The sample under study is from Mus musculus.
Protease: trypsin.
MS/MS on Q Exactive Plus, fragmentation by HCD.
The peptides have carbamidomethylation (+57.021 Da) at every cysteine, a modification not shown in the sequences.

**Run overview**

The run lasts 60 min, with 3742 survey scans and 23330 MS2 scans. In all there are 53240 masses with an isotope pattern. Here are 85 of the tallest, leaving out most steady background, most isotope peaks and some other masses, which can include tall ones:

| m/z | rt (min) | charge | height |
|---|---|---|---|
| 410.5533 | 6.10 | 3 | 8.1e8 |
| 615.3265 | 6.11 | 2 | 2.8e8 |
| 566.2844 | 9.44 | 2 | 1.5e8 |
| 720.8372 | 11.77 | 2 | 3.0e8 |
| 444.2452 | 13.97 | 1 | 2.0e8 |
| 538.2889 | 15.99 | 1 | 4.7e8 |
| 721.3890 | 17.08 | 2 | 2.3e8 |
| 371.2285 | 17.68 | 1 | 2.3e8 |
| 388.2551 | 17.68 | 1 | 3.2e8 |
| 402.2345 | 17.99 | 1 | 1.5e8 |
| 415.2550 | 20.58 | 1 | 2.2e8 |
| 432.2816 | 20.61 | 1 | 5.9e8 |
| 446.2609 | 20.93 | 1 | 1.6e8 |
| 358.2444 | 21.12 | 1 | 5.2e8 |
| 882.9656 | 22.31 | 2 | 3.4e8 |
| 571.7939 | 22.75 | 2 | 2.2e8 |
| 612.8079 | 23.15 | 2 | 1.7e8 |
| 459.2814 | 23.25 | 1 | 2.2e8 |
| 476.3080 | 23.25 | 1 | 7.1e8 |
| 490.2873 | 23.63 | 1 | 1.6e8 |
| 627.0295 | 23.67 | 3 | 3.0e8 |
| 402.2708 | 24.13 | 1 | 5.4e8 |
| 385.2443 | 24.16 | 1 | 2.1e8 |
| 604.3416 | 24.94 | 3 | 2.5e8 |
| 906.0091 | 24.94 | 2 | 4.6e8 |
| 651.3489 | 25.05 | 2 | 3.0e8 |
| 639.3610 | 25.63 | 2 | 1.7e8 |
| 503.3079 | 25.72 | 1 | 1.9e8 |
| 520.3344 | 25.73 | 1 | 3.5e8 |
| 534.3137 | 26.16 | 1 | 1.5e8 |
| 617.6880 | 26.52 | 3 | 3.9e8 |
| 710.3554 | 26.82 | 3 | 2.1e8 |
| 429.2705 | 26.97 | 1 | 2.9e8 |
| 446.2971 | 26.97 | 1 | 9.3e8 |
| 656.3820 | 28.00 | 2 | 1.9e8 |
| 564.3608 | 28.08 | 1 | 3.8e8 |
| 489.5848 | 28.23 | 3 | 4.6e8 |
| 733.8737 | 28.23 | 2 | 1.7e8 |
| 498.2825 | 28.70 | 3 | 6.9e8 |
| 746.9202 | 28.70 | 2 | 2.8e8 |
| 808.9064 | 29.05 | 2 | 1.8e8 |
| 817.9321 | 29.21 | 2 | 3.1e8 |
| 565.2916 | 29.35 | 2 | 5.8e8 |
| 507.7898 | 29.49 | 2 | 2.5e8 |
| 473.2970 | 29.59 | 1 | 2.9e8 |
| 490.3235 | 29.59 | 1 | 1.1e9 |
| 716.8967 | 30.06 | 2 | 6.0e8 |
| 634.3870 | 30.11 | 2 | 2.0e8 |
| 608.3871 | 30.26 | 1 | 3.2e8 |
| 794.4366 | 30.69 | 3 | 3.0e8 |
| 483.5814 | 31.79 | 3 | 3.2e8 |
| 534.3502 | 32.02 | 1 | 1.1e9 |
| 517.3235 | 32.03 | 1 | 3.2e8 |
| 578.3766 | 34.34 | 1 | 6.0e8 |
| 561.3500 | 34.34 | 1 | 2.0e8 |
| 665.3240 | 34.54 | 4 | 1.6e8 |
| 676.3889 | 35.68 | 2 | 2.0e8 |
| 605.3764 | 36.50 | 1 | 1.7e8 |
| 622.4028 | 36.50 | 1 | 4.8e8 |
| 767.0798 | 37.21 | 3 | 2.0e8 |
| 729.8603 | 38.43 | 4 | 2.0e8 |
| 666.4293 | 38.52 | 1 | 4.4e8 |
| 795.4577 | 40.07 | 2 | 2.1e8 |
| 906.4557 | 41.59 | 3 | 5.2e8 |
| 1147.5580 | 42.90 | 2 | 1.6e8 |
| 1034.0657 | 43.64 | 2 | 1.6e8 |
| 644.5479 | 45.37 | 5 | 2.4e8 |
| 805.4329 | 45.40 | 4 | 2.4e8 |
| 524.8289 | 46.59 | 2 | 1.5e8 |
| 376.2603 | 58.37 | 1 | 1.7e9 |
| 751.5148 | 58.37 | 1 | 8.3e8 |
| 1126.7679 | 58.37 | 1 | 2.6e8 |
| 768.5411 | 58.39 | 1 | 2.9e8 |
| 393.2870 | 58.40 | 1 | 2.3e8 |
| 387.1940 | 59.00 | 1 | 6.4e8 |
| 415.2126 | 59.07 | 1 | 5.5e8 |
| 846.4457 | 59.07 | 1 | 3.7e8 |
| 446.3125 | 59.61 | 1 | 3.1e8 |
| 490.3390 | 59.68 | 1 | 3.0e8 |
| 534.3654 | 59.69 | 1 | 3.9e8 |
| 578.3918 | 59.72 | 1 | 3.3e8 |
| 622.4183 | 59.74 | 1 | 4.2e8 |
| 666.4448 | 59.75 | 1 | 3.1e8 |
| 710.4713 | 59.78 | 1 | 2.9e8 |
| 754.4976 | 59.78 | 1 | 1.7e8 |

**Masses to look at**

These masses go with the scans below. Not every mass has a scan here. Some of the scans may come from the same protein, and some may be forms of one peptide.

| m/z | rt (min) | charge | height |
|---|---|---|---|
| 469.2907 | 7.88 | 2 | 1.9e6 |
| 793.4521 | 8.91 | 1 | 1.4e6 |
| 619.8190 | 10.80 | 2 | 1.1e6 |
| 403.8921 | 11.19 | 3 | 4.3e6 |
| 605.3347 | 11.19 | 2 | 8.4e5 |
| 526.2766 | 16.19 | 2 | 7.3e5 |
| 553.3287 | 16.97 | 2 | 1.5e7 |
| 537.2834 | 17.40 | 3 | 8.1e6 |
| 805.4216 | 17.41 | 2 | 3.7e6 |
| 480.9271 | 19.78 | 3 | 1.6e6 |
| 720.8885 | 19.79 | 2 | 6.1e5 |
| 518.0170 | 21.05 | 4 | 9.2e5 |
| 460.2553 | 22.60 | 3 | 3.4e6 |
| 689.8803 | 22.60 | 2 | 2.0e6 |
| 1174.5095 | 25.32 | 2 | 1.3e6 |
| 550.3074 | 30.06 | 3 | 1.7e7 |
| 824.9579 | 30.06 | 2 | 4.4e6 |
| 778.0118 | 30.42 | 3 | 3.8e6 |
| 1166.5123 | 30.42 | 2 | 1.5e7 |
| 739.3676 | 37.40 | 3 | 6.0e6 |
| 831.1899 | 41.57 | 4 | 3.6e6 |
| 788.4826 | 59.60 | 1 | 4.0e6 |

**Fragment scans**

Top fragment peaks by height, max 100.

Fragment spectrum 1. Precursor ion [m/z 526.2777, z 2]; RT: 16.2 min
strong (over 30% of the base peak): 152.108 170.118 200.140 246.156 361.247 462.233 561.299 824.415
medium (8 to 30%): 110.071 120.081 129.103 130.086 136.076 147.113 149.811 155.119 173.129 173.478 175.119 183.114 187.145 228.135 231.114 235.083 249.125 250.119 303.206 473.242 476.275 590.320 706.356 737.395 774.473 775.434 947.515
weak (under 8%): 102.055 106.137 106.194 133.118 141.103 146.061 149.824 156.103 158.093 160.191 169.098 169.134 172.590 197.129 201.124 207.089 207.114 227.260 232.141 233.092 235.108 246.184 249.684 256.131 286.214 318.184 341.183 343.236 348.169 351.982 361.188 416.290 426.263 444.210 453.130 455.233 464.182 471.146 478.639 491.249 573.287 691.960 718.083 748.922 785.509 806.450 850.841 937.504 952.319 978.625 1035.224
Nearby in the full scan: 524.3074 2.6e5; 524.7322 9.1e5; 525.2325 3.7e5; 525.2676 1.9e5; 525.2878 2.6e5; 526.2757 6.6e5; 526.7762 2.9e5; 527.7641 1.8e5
Ion assignments: 147.113 is y(1) +K, 361.247 is y(2) +K(+86.04), 476.275 is y(3) +D, 590.320 is y(4) +N, 737.395 is y(5) +F, 824.415 is y(6) +S, 937.504 is y(7) +I, 228.135 is b(2) +NI, 462.233 is b(4) +SF, 129.103 is y(1)-H2O, 130.086 is y(1)-NH3, 343.236 is y(2)-H2O, 573.287 is y(4)-NH3, 444.210 is b(7)-H2O²⁺, 200.140 is a(2), 464.182 is internal-SFND, 120.081 is immonium F
Match: NISFNDK(+86.04)K
How sure: 0.90
Source protein: Ezrin (Ezr, P26040) (or a close relative)

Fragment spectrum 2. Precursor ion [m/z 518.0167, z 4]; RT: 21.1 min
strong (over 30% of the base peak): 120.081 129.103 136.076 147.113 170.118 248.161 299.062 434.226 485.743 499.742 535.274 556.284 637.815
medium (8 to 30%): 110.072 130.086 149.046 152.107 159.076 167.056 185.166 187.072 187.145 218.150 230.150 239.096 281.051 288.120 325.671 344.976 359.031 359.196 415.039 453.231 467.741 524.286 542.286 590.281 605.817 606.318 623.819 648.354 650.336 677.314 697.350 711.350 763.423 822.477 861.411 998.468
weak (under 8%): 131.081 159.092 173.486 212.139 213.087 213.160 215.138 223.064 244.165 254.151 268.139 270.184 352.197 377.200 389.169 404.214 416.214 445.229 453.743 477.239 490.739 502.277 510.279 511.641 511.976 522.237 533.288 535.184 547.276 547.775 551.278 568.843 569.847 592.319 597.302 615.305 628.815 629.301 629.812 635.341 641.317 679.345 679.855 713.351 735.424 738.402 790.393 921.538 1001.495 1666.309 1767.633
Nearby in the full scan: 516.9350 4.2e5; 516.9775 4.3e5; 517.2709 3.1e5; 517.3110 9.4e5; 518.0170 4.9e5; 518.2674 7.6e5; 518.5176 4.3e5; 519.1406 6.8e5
Ion assignments: 147.113 is y(1) +K, 248.161 is y(2) +T, 377.200 is y(3) +E, 434.226 is y(4) +G, 535.274 is y(5) +T, 268.139 is y(5)²⁺, 648.354 is y(6) +I, 861.411 is b(6), 998.468 is b(7) +H, 499.742 is b(7)²⁺, 556.284 is b(8)²⁺ +I, 637.815 is b(9)²⁺ +Y, 711.350 is b(10)²⁺ +F, 129.103 is y(1)-H2O, 130.086 is y(1)-NH3, 230.150 is y(2)-H2O, 359.196 is y(3)-H2O, 416.214 is y(4)-H2O, 212.139 is b(2)-CH4SO, 490.739 is b(7)-H2O²⁺, 547.276 is b(8)-H2O²⁺, 547.775 is b(8)-NH3²⁺, 628.815 is b(9)-H2O²⁺, 629.301 is b(9)-NH3²⁺, 131.081 is internal-TG-CO, 159.076 is internal-TG, 187.072 is internal-GE, 187.145 is internal-IT-CO, 215.138 is internal-IT, 288.120 is internal-TGE, 352.197 is internal-K(+86.04)H, 389.169 is internal-TGET, 110.072 is immonium H, 120.081 is immonium F, 136.076 is immonium Y
Match: M(+15.99)KENQK(+86.04)HIYFITGETK
How sure: 0.60
Alternatives: M(+15.99)K(+86.04)ENQKHIYFITGETK (0.25)
Same sequence; the site is what is uncertain.
Source protein: Heat shock protein HSP 90-alpha (Hsp90aa1, P07901)

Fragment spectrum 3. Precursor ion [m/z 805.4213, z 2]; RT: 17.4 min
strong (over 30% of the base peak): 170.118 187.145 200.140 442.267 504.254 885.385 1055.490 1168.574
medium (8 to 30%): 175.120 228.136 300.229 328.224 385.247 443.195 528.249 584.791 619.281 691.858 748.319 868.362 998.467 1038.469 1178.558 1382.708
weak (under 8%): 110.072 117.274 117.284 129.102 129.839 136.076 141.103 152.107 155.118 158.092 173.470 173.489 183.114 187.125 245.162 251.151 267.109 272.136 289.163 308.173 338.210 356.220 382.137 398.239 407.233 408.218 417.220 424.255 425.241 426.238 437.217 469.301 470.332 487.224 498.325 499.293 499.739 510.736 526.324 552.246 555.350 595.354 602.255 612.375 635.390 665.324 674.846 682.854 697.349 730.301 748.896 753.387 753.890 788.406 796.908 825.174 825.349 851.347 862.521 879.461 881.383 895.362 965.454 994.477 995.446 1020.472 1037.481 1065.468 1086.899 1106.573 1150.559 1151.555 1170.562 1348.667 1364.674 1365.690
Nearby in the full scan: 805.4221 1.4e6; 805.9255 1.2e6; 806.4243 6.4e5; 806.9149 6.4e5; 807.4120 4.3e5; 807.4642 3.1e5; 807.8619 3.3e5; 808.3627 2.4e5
Ion assignments: 175.120 is y(1) +R, 289.163 is y(2) +N, 417.220 is y(3) +Q, 504.254 is y(4) +S, 619.281 is y(5) +D, 748.319 is y(6) +E, 885.385 is y(7) +H, 443.195 is y(7)²⁺, 998.467 is y(8) +I, 499.739 is y(8)²⁺, 1055.490 is y(9) +G, 528.249 is y(9)²⁺, 1168.574 is y(10) +L, 584.791 is y(10)²⁺, 1382.708 is y(11) +K(+86.04), 691.858 is y(11)²⁺, 228.136 is b(2) +NI, 442.267 is b(3) +K(+86.04), 555.350 is b(4) +L, 612.375 is b(5) +G, 862.521 is b(7) +IH, 158.092 is y(1)-NH3, 272.136 is y(2)-NH3, 487.224 is y(4)-NH3, 602.255 is y(5)-NH3, 868.362 is y(7)-NH3, 1037.481 is y(9)-H2O, 1038.469 is y(9)-NH3, 1150.559 is y(10)-H2O, 1151.555 is y(10)-NH3, 1365.690 is y(11)-NH3, 682.854 is y(11)-H2O²⁺, 424.255 is b(3)-H2O, 425.241 is b(3)-NH3, 200.140 is a(2), 796.908 is prec-NH3²⁺, 251.151 is internal-IH, 267.109 is internal-HE, 300.229 is internal-IK(+86.04)-CO, 308.173 is internal-GIH, 328.224 is internal-IK(+86.04), 382.137 is internal-HED, 385.247 is internal-K(+86.04)LG, 437.217 is internal-GIHE, 110.072 is immonium H
Match: NIK(+86.04)LGIHEDSQNR
How sure: 0.90
Source protein: Heat shock protein HSP 90-alpha (Hsp90aa1, P07901)

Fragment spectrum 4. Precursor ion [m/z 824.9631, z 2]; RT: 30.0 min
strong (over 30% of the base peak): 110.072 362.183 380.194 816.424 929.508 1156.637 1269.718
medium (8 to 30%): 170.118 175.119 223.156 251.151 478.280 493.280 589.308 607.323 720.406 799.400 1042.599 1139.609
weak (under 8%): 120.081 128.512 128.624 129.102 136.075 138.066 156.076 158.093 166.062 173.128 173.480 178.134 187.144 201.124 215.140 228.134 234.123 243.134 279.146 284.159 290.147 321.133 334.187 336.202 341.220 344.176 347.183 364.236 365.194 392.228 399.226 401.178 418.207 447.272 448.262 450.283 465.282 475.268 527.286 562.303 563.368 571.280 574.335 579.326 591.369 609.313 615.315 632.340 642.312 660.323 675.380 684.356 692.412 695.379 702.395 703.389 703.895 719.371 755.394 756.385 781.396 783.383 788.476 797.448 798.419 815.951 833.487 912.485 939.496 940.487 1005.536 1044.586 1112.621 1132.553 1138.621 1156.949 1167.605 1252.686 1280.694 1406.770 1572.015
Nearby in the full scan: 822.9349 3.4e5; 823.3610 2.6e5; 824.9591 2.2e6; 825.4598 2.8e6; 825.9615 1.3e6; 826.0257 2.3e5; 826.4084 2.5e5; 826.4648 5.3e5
Ion assignments: 175.119 is y(1) +R, 290.147 is y(2) +D, 418.207 is y(3) +Q, 632.340 is y(4) +K(+86.04), 719.371 is y(5) +S, 816.424 is y(6) +P, 929.508 is y(7) +I, 1042.599 is y(8) +L, 1156.637 is y(9) +N, 1269.718 is y(10) +I, 1406.770 is y(11) +H, 703.895 is y(11)²⁺, 243.134 is b(2) +EL, 380.194 is b(3) +H, 493.280 is b(4) +I, 607.323 is b(5) +N, 720.406 is b(6) +L, 833.487 is b(7) +I, 158.093 is y(1)-NH3, 401.178 is y(3)-NH3, 615.315 is y(4)-NH3, 798.419 is y(6)-H2O, 799.400 is y(6)-NH3, 912.485 is y(7)-NH3, 1138.621 is y(9)-H2O, 1139.609 is y(9)-NH3, 1252.686 is y(10)-NH3, 695.379 is y(11)-NH3²⁺, 362.183 is b(3)-H2O, 475.268 is b(4)-H2O, 589.308 is b(5)-H2O, 702.395 is b(6)-H2O, 215.140 is a(2), 465.282 is a(4), 579.326 is a(5), 692.412 is a(6), 815.951 is prec-H2O²⁺, 223.156 is internal-LH-CO, 228.134 is internal-IN, 251.151 is internal-LH, 341.220 is internal-INL, 364.236 is internal-LHI, 365.194 is internal-HIN, 399.226 is internal-PSK(+86.04), 478.280 is internal-LHIN, 527.286 is internal-PSK(+86.04)Q, 642.312 is internal-PSK(+86.04)QD, 110.072 is immonium H
Match: ELHINLIPSK(+86.04)QDR
How sure: 0.90
Source protein: Heat shock protein HSP 90-alpha (Hsp90aa1, P07901)

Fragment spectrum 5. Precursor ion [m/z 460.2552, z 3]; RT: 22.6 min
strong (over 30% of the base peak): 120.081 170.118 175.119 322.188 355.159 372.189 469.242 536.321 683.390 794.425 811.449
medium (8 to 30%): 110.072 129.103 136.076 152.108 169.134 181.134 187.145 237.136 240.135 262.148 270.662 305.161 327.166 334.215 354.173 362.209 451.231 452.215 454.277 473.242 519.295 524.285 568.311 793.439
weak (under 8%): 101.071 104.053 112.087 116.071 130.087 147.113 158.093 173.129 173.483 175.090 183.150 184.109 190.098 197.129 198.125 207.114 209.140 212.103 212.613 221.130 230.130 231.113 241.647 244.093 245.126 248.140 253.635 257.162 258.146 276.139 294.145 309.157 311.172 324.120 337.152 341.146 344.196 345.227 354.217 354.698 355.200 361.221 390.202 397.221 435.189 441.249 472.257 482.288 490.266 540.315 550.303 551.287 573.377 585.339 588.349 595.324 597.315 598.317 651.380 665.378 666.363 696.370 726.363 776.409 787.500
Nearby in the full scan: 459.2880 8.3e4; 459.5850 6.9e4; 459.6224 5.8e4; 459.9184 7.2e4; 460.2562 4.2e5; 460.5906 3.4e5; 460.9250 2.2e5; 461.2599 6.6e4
Ion assignments: 175.119 is y(1) +R, 322.188 is y(2) +F, 536.321 is y(3) +K(+86.04), 683.390 is y(4) +F, 811.449 is y(5) +Q, 258.146 is b(2) +KE, 372.189 is b(3) +N, 469.242 is b(4) +P, 568.311 is b(5) +V, 696.370 is b(6) +Q, 158.093 is y(1)-NH3, 305.161 is y(2)-NH3, 519.295 is y(3)-NH3, 665.378 is y(4)-H2O, 666.363 is y(4)-NH3, 794.425 is y(5)-NH3, 240.135 is b(2)-H2O, 355.159 is b(3)-NH3, 451.231 is b(4)-H2O, 452.215 is b(4)-NH3, 550.303 is b(5)-H2O, 551.287 is b(5)-NH3, 344.196 is a(3), 441.249 is a(4), 540.315 is a(5), 169.134 is internal-PV-CO, 184.109 is internal-NP-CO, 197.129 is internal-PV, 212.103 is internal-NP, 244.093 is internal-EN, 311.172 is internal-NPV, 334.215 is internal-FK(+86.04)-CO, 341.146 is internal-ENP, 362.209 is internal-FK(+86.04), 472.257 is internal-PVQF, 490.266 is internal-QFK(+86.04), 101.071 is immonium Q, 112.087 is immonium R-NH3, 120.081 is immonium F
Match: KENPVQFK(+86.04)FR
How sure: 0.90
Source protein: Ezrin (Ezr, P26040)

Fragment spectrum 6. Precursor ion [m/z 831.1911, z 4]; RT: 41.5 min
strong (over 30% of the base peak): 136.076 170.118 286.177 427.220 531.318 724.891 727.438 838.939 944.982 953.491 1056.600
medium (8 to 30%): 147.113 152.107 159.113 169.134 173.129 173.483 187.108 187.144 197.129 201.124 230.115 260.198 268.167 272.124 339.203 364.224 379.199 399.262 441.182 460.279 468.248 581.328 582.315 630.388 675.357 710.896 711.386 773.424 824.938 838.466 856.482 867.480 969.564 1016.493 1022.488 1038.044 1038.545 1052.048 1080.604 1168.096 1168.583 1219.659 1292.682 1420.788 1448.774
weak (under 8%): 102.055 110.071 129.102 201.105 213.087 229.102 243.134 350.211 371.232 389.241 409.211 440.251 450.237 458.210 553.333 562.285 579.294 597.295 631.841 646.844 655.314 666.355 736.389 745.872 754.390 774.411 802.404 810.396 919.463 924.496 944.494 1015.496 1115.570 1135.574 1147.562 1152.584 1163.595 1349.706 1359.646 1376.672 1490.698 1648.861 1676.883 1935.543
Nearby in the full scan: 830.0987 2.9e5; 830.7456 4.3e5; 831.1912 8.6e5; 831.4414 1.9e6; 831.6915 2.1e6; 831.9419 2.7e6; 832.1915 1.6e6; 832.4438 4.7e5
Ion assignments: none
Match: unassigned

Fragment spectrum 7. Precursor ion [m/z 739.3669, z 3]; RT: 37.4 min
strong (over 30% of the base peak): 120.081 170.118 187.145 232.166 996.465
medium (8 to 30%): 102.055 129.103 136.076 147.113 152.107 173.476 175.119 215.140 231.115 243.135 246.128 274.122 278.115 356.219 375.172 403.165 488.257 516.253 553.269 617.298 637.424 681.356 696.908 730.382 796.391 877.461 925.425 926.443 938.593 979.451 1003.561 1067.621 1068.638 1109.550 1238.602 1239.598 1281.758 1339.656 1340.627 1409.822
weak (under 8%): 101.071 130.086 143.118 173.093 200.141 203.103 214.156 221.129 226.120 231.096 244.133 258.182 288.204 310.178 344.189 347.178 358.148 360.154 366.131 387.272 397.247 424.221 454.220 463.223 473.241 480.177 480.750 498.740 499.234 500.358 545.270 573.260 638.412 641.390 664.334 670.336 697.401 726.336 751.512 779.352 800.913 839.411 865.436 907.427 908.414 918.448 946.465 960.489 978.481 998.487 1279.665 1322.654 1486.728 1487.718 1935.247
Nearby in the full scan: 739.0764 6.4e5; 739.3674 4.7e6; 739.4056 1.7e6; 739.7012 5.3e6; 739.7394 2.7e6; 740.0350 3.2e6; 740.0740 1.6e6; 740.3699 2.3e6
Ion assignments: 147.113 is y(1) +K, 310.178 is y(2) +Y, 424.221 is y(3) +N, 553.269 is y(4) +E, 681.356 is y(5) +K, 796.391 is y(6) +D, 925.425 is y(7) +E, 463.223 is y(7)²⁺, 996.465 is y(8) +A, 498.740 is y(8)²⁺, 1109.550 is y(9) +L, 1238.602 is y(10) +E, 1339.656 is y(11) +T, 670.336 is y(11)²⁺, 1486.728 is y(12) +F, 375.172 is b(2) +K(+86.04)C, 488.257 is b(3) +L, 617.298 is b(4) +E, 730.382 is b(5) +L, 877.461 is b(6) +F, 978.481 is b(7) +T, 129.103 is y(1)-H2O, 130.086 is y(1)-NH3, 664.334 is y(5)-NH3, 779.352 is y(6)-NH3, 907.427 is y(7)-H2O, 908.414 is y(7)-NH3, 454.220 is y(7)-H2O²⁺, 979.451 is y(8)-NH3, 358.148 is b(2)-NH3, 960.489 is b(7)-H2O, 480.750 is b(7)-H2O²⁺, 545.270 is b(8)-H2O²⁺, 187.145 is a(1), 347.178 is a(2), 215.140 is internal-LE-CO, 243.135 is internal-LE, 244.133 is internal-DK, 246.128 is internal-CL-CO, 274.122 is internal-CL, 278.115 is internal-NY, 356.219 is internal-LEL, 403.165 is internal-CLE, 516.253 is internal-CLEL, 102.055 is immonium E, 120.081 is immonium F, 136.076 is immonium Y, 1239.598 is y(10) M+1
Match: K(+86.04)CLELFTELAEDKENYK
How sure: 0.90
Source protein: Heat shock protein HSP 90-alpha (Hsp90aa1, P07901)

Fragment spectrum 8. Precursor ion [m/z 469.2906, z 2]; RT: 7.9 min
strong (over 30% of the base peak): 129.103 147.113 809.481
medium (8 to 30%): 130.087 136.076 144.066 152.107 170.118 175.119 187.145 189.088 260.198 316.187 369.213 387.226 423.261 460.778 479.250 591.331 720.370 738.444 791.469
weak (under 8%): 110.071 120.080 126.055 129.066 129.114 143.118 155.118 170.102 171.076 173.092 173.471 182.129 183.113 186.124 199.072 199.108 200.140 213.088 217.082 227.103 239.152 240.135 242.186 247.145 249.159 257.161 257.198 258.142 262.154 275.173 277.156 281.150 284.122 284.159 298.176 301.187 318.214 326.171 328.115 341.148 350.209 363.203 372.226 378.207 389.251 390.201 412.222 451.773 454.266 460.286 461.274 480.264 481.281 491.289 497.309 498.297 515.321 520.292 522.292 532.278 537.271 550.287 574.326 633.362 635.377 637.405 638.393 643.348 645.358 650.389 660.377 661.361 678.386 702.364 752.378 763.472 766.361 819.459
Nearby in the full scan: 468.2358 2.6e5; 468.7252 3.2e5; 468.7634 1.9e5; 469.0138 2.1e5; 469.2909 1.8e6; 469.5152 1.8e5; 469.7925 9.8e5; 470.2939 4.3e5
Ion assignments: 147.113 is y(1) +K, 260.198 is y(2) +L, 423.261 is y(3) +Y, 738.444 is y(5) +TK(+86.04), 809.481 is y(6) +A, 200.140 is b(2) +KA, 301.187 is b(3) +T, 515.321 is b(4) +K(+86.04), 678.386 is b(5) +Y, 791.469 is b(6) +L, 129.103 is y(1)-H2O, 130.087 is y(1)-NH3, 242.186 is y(2)-H2O, 182.129 is b(2)-H2O, 183.113 is b(2)-NH3, 284.159 is b(3)-NH3, 497.309 is b(4)-H2O, 498.297 is b(4)-NH3, 249.159 is b(4)-H2O²⁺, 660.377 is b(5)-H2O, 661.361 is b(5)-NH3, 650.389 is a(5), 763.472 is a(6), 460.286 is prec-H2O²⁺, 460.778 is prec-NH3²⁺, 369.213 is internal-ATK(+86.04)-H2O, 387.226 is internal-ATK(+86.04), 479.250 is internal-TK(+86.04)Y, 491.289 is internal-K(+86.04)YL, 550.287 is internal-ATK(+86.04)Y, 136.076 is immonium Y
Match: KATK(+86.04)YLK
How sure: 0.90
Source protein: Large ribosomal subunit protein uL22 (Rpl17, Q9CPR4)

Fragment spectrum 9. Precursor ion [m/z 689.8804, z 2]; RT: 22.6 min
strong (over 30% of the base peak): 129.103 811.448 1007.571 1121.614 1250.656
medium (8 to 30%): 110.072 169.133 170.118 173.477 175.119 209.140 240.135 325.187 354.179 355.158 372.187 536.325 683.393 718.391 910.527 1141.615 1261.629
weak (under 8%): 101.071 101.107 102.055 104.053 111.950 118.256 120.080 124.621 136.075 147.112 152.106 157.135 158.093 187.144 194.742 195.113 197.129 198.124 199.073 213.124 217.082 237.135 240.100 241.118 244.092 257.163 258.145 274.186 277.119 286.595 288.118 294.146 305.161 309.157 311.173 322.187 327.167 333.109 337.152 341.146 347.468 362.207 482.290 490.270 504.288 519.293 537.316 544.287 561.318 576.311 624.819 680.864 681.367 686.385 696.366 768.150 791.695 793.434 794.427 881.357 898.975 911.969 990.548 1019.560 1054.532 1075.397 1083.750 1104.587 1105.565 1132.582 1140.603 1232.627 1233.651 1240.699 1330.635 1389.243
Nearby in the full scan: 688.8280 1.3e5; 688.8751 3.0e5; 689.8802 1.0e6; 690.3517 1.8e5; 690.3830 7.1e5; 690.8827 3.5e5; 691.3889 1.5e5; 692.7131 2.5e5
The same neutral mass as scan 5, in a different charge state and at about the same time. Shared peaks include scan 5's b(2), b(3), b(6), y(1), y(2), y(3), y(4) and y(5).
Ion assignments: 175.119 is y(1) +R, 322.187 is y(2) +F, 536.325 is y(3) +K(+86.04), 683.393 is y(4) +F, 811.448 is y(5) +Q, 910.527 is y(6) +V, 1007.571 is y(7) +P, 504.288 is y(7)²⁺, 1121.614 is y(8) +N, 561.318 is y(8)²⁺, 1250.656 is y(9) +E, 258.145 is b(2) +KE, 372.187 is b(3) +N, 696.366 is b(6) +PVQ, 158.093 is y(1)-NH3, 305.161 is y(2)-NH3, 519.293 is y(3)-NH3, 794.427 is y(5)-NH3, 990.548 is y(7)-NH3, 1104.587 is y(8)-NH3, 1232.627 is y(9)-H2O, 240.135 is b(2)-H2O, 241.118 is b(2)-NH3, 354.179 is b(3)-H2O, 355.158 is b(3)-NH3, 101.107 is a(1), 680.864 is prec-H2O²⁺, 681.367 is prec-NH3²⁺, 169.133 is internal-PV-CO, 197.129 is internal-PV, 244.092 is internal-EN, 311.173 is internal-NPV, 325.187 is internal-PVQ, 341.146 is internal-ENP, 362.207 is internal-FK(+86.04), 490.270 is internal-QFK(+86.04), 686.385 is internal-PVQFK(+86.04), 101.071 is immonium Q, 102.055 is immonium E, 120.080 is immonium F
Match: KENPVQFK(+86.04)FR
How sure: 0.90
Source protein: Ezrin (Ezr, P26040)

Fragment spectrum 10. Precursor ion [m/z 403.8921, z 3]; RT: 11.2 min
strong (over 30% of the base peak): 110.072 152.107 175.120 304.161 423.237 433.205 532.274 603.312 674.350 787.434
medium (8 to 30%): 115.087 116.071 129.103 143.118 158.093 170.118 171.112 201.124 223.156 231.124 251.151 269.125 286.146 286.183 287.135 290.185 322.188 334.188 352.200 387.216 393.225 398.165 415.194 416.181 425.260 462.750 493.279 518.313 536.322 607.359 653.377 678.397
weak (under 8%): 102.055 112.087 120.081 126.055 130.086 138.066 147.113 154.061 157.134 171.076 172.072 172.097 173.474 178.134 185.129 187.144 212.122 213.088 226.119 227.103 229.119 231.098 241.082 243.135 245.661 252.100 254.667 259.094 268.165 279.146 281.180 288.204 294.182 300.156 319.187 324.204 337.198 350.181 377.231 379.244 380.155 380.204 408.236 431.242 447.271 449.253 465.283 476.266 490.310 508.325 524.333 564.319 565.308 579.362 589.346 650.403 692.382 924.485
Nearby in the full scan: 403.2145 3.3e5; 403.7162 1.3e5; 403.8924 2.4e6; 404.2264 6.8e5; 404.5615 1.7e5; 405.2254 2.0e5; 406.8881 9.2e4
Ion assignments: 175.120 is y(1) +R, 304.161 is y(2) +E, 433.205 is y(3) +E, 532.274 is y(4) +V, 603.312 is y(5) +A, 674.350 is y(6) +A, 787.434 is y(7) +L, 924.485 is y(8) +H, 462.750 is y(8)²⁺, 423.237 is b(3) +AK(+86.04)H, 212.122 is b(3)²⁺, 536.322 is b(4) +L, 607.359 is b(5) +A, 678.397 is b(6) +A, 158.093 is y(1)-NH3, 287.135 is y(2)-NH3, 415.194 is y(3)-H2O, 416.181 is y(3)-NH3, 268.165 is b(2)-H2O, 518.313 is b(4)-H2O, 589.346 is b(5)-H2O, 508.325 is a(4), 579.362 is a(5), 650.403 is a(6), 143.118 is internal-AV-CO, 157.134 is internal-LA-CO, 171.112 is internal-AV, 185.129 is internal-LA, 201.124 is internal-VE-CO, 223.156 is internal-HL-CO, 229.119 is internal-VE, 231.098 is internal-EE-CO, 241.082 is internal-EE-H2O, 251.151 is internal-HL, 259.094 is internal-EE, 300.156 is internal-AVE, 322.188 is internal-HLA, 324.204 is internal-K(+86.04)H-CO, 352.200 is internal-K(+86.04)H, 393.225 is internal-HLAA, 465.283 is internal-K(+86.04)HL, 102.055 is immonium E, 110.072 is immonium H, 112.087 is immonium R-NH3
Match: AK(+86.04)HLAAVEER
How sure: 0.90
Source protein: SWI/SNF complex subunit SMARCC1 (Smarcc1, P97496) (or a close relative)

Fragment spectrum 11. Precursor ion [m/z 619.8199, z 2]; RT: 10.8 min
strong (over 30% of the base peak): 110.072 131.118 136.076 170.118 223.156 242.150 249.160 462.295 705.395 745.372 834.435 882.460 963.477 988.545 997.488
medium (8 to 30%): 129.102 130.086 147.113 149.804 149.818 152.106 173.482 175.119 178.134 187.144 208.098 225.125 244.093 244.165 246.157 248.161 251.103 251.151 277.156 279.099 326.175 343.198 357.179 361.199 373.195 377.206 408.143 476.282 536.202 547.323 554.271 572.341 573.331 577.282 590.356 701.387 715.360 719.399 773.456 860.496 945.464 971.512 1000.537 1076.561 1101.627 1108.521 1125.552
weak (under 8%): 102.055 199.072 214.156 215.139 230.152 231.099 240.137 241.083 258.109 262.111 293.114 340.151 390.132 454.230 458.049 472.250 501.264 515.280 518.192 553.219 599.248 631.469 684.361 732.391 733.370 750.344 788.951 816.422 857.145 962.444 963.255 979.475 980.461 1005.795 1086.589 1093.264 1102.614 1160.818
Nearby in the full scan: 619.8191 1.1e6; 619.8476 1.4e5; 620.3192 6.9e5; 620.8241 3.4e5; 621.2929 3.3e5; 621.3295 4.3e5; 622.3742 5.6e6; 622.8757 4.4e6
Ion assignments: 147.113 is y(1) +K, 248.161 is y(2) +T, 462.295 is y(3) +K(+86.04), 590.356 is y(4) +Q, 719.399 is y(5) +E, 882.460 is y(6) +Y, 997.488 is y(7) +D, 1125.552 is y(8) +Q, 242.150 is b(2) +LQ, 357.179 is b(3) +D, 129.102 is y(1)-H2O, 130.086 is y(1)-NH3, 230.152 is y(2)-H2O, 572.341 is y(4)-H2O, 573.331 is y(4)-NH3, 701.387 is y(5)-H2O, 979.475 is y(7)-H2O, 980.461 is y(7)-NH3, 1108.521 is y(8)-NH3, 554.271 is y(8)-H2O²⁺, 225.125 is b(2)-NH3, 340.151 is b(3)-NH3, 214.156 is a(2), 390.132 is internal-DYE-H2O, 408.143 is internal-DYE, 536.202 is internal-QDYE, 102.055 is immonium E, 136.076 is immonium Y
Match: LQDYEQK(+86.04)TK
How sure: 0.90
Source protein: Ezrin (Ezr, P26040)

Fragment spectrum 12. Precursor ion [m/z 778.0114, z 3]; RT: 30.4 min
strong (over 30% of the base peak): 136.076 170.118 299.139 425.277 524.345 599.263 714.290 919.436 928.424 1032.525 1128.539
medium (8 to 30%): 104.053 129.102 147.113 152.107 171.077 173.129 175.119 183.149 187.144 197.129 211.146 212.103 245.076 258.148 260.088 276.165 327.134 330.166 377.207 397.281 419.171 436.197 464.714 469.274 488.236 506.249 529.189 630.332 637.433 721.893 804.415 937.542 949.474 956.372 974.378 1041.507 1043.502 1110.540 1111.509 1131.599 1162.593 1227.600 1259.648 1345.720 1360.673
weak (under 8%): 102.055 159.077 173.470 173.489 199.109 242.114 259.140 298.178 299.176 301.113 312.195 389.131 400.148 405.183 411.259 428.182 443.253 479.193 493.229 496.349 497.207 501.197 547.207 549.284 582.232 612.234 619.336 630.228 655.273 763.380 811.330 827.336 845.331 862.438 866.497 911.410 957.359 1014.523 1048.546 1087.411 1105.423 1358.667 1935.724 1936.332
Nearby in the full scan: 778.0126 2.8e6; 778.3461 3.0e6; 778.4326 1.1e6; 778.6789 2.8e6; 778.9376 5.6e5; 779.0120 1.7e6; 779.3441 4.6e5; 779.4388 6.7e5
Ion assignments: 175.119 is y(1) +R, 276.165 is y(2) +T, 436.197 is y(3) +C, 599.263 is y(4) +Y, 714.290 is y(5) +D, 928.424 is y(6) +K(+86.04), 464.714 is y(6)²⁺, 1041.507 is y(7) +L, 1128.539 is y(8) +S, 1227.600 is y(9) +V, 327.134 is b(2) +YY, 428.182 is b(3) +T, 845.331 is b(8), 974.378 is b(9) +E, 1105.423 is b(10) +M, 259.140 is y(2)-NH3, 419.171 is y(3)-NH3, 582.232 is y(4)-NH3, 1110.540 is y(8)-H2O, 1111.509 is y(8)-NH3, 497.207 is b(4)-H2O, 655.273 is b(6)-H2O, 956.372 is b(9)-H2O, 1087.411 is b(10)-H2O, 299.139 is a(2), 159.077 is internal-SA, 245.076 is internal-DE, 260.088 is internal-SGD, 330.166 is internal-K(+86.04)D, 389.131 is internal-SGDE, 443.253 is internal-LK(+86.04)D, 493.229 is internal-K(+86.04)DY, 102.055 is immonium E, 104.053 is immonium M, 136.076 is immonium Y
Match: YYTSASGDEMVSLK(+86.04)DYCTR
How sure: 0.90
Source protein: Heat shock protein HSP 90-alpha (Hsp90aa1, P07901)

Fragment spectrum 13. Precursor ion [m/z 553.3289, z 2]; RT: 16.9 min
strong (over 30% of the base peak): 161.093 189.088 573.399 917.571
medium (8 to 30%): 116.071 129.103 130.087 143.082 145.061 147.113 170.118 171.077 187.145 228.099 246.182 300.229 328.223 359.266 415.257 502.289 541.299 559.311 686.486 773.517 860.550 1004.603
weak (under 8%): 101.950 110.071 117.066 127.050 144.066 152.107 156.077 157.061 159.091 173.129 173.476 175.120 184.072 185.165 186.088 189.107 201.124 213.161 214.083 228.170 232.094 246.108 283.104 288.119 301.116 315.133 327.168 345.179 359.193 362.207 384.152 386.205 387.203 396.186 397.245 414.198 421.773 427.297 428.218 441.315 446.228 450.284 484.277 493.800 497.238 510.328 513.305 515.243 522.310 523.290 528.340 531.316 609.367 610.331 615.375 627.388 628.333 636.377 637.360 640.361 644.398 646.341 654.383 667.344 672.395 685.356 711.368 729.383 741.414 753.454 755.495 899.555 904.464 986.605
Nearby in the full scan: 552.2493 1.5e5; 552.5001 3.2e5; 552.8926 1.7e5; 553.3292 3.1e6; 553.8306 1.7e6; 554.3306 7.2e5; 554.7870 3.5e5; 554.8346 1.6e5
Ion assignments: 147.113 is y(1) +K, 246.182 is y(2) +V, 359.266 is y(3) +I, 573.399 is y(4) +K(+86.04), 686.486 is y(5) +I, 773.517 is y(6) +S, 860.550 is y(7) +S, 917.571 is y(8) +G, 1004.603 is y(9) +S, 189.088 is b(2) +TS, 246.108 is b(3) +G, 129.103 is y(1)-H2O, 130.087 is y(1)-NH3, 228.170 is y(2)-H2O, 421.773 is y(7)-H2O²⁺, 899.555 is y(8)-H2O, 450.284 is y(8)-H2O²⁺, 493.800 is y(9)-H2O²⁺, 171.077 is b(2)-H2O, 228.099 is b(3)-H2O, 315.133 is b(4)-H2O, 515.243 is b(6)-H2O, 729.383 is b(7)-H2O, 161.093 is a(2), 117.066 is internal-SG-CO, 127.050 is internal-SG-H2O, 145.061 is internal-SG, 173.129 is internal-SI-CO, 185.165 is internal-IV-CO, 201.124 is internal-SI, 213.161 is internal-IV, 214.083 is internal-SGS-H2O, 232.094 is internal-SGS, 300.229 is internal-IK(+86.04)-CO, 328.223 is internal-IK(+86.04), 345.179 is internal-GSSI, 397.245 is internal-SIK(+86.04)-H2O, 415.257 is internal-SIK(+86.04), 502.289 is internal-SSIK(+86.04), 528.340 is internal-SIK(+86.04)I
Match: TSGSSIK(+86.04)IVK
How sure: 0.90
Source protein: ATP synthase F(1) complex subunit epsilon, mitochondrial (Atp5f1e, P56382)

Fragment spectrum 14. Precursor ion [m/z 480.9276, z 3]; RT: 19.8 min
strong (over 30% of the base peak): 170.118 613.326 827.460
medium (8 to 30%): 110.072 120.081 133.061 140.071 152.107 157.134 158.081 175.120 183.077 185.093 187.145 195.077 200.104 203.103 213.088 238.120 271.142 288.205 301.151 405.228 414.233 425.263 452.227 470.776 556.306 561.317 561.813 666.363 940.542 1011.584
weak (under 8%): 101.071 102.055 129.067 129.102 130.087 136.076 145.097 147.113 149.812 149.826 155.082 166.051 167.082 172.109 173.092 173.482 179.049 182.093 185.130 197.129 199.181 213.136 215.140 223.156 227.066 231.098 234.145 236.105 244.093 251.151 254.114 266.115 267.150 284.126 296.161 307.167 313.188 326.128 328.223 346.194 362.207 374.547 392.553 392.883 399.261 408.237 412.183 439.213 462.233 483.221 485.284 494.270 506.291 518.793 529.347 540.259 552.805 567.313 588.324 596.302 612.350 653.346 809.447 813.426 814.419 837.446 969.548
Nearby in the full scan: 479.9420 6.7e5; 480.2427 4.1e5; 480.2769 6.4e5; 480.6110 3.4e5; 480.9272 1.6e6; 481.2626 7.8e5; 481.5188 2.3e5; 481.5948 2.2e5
Ion assignments: 175.120 is y(1) +R, 288.205 is y(2) +I, 425.263 is y(3) +H, 213.136 is y(3)²⁺, 556.306 is y(4) +M, 613.326 is y(5) +G, 307.167 is y(5)²⁺, 827.460 is y(6) +K(+86.04), 414.233 is y(6)²⁺, 940.542 is y(7) +I, 470.776 is y(7)²⁺, 1011.584 is y(8) +A, 506.291 is y(8)²⁺, 231.098 is b(2) +ET, 408.237 is y(3)-NH3, 561.813 is y(9)-NH3²⁺, 213.088 is b(2)-H2O, 284.126 is b(3)-H2O, 412.183 is b(4)-H2O, 483.221 is b(5)-H2O, 596.302 is b(6)-H2O, 102.055 is a(1), 203.103 is a(2), 145.097 is internal-TA-CO, 155.082 is internal-TA-H2O, 157.134 is internal-AI-CO, 172.109 is internal-AQ-CO, 173.092 is internal-TA, 185.130 is internal-AI, 200.104 is internal-AQ, 223.156 is internal-HI-CO, 251.151 is internal-HI, 271.142 is internal-AQA, 301.151 is internal-TAQ, 313.188 is internal-QAI, 326.128 is internal-GMH, 328.223 is internal-IK(+86.04), 399.261 is internal-AIK(+86.04), 439.213 is internal-GMHI, 540.259 is internal-K(+86.04)GMH, 101.071 is immonium Q, 110.072 is immonium H
Match: ETAQAIK(+86.04)GMHIR
How sure: 0.90
Source protein: Large ribosomal subunit protein uL22 (Rpl17, Q9CPR4)

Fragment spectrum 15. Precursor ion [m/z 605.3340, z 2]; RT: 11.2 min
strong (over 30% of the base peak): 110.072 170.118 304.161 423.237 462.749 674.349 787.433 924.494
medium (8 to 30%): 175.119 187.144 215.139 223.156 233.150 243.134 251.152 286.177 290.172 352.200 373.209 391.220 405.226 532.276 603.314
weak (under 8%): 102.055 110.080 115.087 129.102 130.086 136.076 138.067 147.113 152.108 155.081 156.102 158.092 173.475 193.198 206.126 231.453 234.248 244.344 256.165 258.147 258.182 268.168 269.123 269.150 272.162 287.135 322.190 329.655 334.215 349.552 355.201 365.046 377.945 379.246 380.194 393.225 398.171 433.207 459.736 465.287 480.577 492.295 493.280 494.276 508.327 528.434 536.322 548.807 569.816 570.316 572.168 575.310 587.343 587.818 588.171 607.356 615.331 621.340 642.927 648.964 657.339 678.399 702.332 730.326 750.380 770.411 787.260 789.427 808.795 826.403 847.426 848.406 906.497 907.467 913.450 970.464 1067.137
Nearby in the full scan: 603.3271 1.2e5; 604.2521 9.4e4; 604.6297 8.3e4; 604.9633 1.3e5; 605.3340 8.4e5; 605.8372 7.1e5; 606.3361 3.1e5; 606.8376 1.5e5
Same neutral mass as scan 10, in a different charge state and at about the same time. The peaks in common include scan 10's y(2), y(3), y(4), y(5), y(6), y(7), y(8) and y(8)²⁺.
Ion assignments: 175.119 is y(1) +R, 304.161 is y(2) +E, 433.207 is y(3) +E, 532.276 is y(4) +V, 603.314 is y(5) +A, 674.349 is y(6) +A, 787.433 is y(7) +L, 924.494 is y(8) +H, 462.749 is y(8)²⁺, 569.816 is y(9)²⁺ +K(+86.04), 286.177 is b(2) +AK(+86.04), 423.237 is b(3) +H, 536.322 is b(4) +L, 607.356 is b(5) +A, 678.399 is b(6) +A, 906.497 is b(8) +VE, 158.092 is y(1)-NH3, 287.135 is y(2)-NH3, 770.411 is y(7)-NH3, 907.467 is y(8)-NH3, 268.168 is b(2)-H2O, 269.150 is b(2)-NH3, 405.226 is b(3)-H2O, 258.182 is a(2), 508.327 is a(4), 223.156 is internal-HL-CO, 251.152 is internal-HL, 256.165 is internal-LAA, 322.190 is internal-HLA, 352.200 is internal-K(+86.04)H, 393.225 is internal-HLAA, 465.287 is internal-K(+86.04)HL, 102.055 is immonium E, 110.072 is immonium H, 570.316 is y(9)²⁺ M+1
Match: AK(+86.04)HLAAVEER
How sure: 0.90
Source protein: SWI/SNF complex subunit SMARCC1 (Smarcc1, P97496) (or a close relative)

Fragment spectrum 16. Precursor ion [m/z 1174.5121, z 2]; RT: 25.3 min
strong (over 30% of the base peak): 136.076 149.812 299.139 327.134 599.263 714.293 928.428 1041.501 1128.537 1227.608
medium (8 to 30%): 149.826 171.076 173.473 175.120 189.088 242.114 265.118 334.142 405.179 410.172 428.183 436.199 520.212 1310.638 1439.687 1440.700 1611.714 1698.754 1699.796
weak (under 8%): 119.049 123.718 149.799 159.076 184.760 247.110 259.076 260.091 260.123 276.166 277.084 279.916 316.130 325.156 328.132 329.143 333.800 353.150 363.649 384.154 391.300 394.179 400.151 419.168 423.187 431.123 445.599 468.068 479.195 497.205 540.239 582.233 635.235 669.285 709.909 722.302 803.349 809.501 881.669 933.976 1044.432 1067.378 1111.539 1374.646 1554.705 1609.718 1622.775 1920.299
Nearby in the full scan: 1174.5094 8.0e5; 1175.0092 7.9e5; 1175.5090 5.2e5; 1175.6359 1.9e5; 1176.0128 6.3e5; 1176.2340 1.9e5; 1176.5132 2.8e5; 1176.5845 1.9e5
Relative to scan 12, the neutral mass is about 16.00 Da heavier. The peaks in common include that scan's y(2), y(3), y(4), y(5), y(6), y(7), y(8) and y(9).
Ion assignments: 175.120 is y(1) +R, 276.166 is y(2) +T, 436.199 is y(3) +C, 599.263 is y(4) +Y, 714.293 is y(5) +D, 928.428 is y(6) +K(+86.04), 1041.501 is y(7) +L, 1128.537 is y(8) +S, 1227.608 is y(9) +V, 1374.646 is y(10) +M(+15.99), 327.134 is b(2) +YY, 428.183 is b(3) +T, 419.168 is y(3)-NH3, 582.233 is y(4)-NH3, 1310.638 is y(10)-CH4SO, 1439.687 is y(11)-CH4SO, 410.172 is b(3)-H2O, 497.205 is b(4)-H2O, 299.139 is a(2), 159.076 is internal-SA, 171.076 is internal-TS-H2O, 189.088 is internal-TS, 242.114 is internal-TSA-H2O, 247.110 is internal-M(+15.99)V, 259.076 is internal-EM(+15.99)-H2O, 260.091 is internal-SGD, 260.123 is internal-TSA, 265.118 is internal-YT, 277.084 is internal-EM(+15.99), 334.142 is internal-M(+15.99)VS, 423.187 is internal-YTSA, 136.076 is immonium Y, 1440.700 is y(11)-CH4SO M+1
Match: YYTSASGDEM(+15.99)VSLK(+86.04)DYCTR
How sure: 0.90
Source protein: Heat shock protein HSP 90-alpha (Hsp90aa1, P07901)

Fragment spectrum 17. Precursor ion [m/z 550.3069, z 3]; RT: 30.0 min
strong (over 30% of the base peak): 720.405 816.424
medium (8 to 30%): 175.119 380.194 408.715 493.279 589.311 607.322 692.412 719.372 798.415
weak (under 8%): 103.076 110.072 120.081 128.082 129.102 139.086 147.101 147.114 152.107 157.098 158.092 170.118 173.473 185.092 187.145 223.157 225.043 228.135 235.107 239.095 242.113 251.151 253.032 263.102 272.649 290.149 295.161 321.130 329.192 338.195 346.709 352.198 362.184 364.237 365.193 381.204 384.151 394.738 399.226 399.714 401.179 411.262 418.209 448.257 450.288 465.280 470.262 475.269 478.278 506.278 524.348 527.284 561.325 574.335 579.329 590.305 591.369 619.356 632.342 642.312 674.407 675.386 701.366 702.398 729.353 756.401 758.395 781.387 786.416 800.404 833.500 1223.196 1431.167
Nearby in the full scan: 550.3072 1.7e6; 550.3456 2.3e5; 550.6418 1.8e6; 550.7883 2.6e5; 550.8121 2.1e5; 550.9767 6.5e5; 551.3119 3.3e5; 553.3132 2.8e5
The same neutral mass as scan 4, at another charge and at about the same time. Recurring here: scan 4's b(6), b(7), y(1), y(2), y(3), y(4), y(5) and y(6).
Ion assignments: 175.119 is y(1) +R, 290.149 is y(2) +D, 418.209 is y(3) +Q, 632.342 is y(4) +K(+86.04), 719.372 is y(5) +S, 816.424 is y(6) +P, 408.715 is y(6)²⁺, 380.194 is b(3) +ELH, 493.279 is b(4) +I, 607.322 is b(5) +N, 720.405 is b(6) +L, 833.500 is b(7) +I, 158.092 is y(1)-NH3, 401.179 is y(3)-NH3, 701.366 is y(5)-H2O, 798.415 is y(6)-H2O, 399.714 is y(6)-H2O²⁺, 362.184 is b(3)-H2O, 475.269 is b(4)-H2O, 589.311 is b(5)-H2O, 295.161 is b(5)-H2O²⁺, 702.398 is b(6)-H2O, 352.198 is a(3), 465.280 is a(4), 579.329 is a(5), 692.412 is a(6), 157.098 is internal-PS-CO, 185.092 is internal-PS, 223.157 is internal-LH-CO, 228.135 is internal-IN, 251.151 is internal-LH, 364.237 is internal-LHI, 365.193 is internal-HIN, 399.226 is internal-PSK(+86.04), 411.262 is internal-LIPS, 478.278 is internal-LHIN, 527.284 is internal-PSK(+86.04)Q, 642.312 is internal-PSK(+86.04)QD, 110.072 is immonium H
Match: ELHINLIPSK(+86.04)QDR
How sure: 0.90
Source protein: Heat shock protein HSP 90-alpha (Hsp90aa1, P07901)

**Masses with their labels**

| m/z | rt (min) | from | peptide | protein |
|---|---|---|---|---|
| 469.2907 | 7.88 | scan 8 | KATK(+86.04)YLK | Rpl17 |
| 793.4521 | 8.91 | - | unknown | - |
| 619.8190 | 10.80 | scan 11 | LQDYEQK(+86.04)TK | Ezr |
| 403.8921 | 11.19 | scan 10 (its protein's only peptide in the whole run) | AK(+86.04)HLAAVEER | Smarcc1 (or a close relative) (rests on one peptide) |
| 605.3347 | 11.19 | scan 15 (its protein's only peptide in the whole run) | AK(+86.04)HLAAVEER | Smarcc1 (or a close relative) (rests on one peptide) |
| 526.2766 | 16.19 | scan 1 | NISFNDK(+86.04)K | Ezr (or a close relative) |
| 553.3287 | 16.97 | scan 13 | TSGSSIK(+86.04)IVK | Atp5f1e |
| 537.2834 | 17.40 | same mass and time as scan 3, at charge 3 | NIK(+86.04)LGIHEDSQNR | Hsp90aa1 |
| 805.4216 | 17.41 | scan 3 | NIK(+86.04)LGIHEDSQNR | Hsp90aa1 |
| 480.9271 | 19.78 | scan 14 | ETAQAIK(+86.04)GMHIR | Rpl17 |
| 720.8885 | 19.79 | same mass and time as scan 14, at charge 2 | ETAQAIK(+86.04)GMHIR | Rpl17 |
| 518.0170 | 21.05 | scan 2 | M(+15.99)KENQK(+86.04)HIYFITGETK (site uncertain) | Hsp90aa1 |
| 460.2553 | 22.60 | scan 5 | KENPVQFK(+86.04)FR | Ezr |
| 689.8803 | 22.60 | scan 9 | KENPVQFK(+86.04)FR | Ezr |
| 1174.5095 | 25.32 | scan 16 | YYTSASGDEM(+15.99)VSLK(+86.04)DYCTR | Hsp90aa1 |
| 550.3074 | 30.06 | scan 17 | ELHINLIPSK(+86.04)QDR | Hsp90aa1 |
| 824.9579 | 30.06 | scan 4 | ELHINLIPSK(+86.04)QDR | Hsp90aa1 |
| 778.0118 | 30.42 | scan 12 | YYTSASGDEMVSLK(+86.04)DYCTR | Hsp90aa1 |
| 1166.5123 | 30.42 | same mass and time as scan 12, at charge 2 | YYTSASGDEMVSLK(+86.04)DYCTR | Hsp90aa1 |
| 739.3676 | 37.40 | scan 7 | K(+86.04)CLELFTELAEDKENYK | Hsp90aa1 |
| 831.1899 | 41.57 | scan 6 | unknown | - |
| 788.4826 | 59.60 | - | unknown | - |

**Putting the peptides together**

- Scans 1, 5, 9 and 11: 3 peptides of Ezrin (Ezr, P26040). These scans cover residues 72-81, 247-254 and 351-359 of its 586 residues. 1 of the peptides could also come from a close relative.
- Scans 2, 3, 4, 7, 12, 16 and 17: 5 peptides of Heat shock protein HSP 90-alpha (Hsp90aa1, P07901). These scans cover residues 75-87, 420-436, 445-457 and 466-500 of its 733 residues.
- Scans 8 and 14: 2 peptides of Large ribosomal subunit protein uL22 (Rpl17, Q9CPR4). These scans cover residues 31-49 of its 184 residues.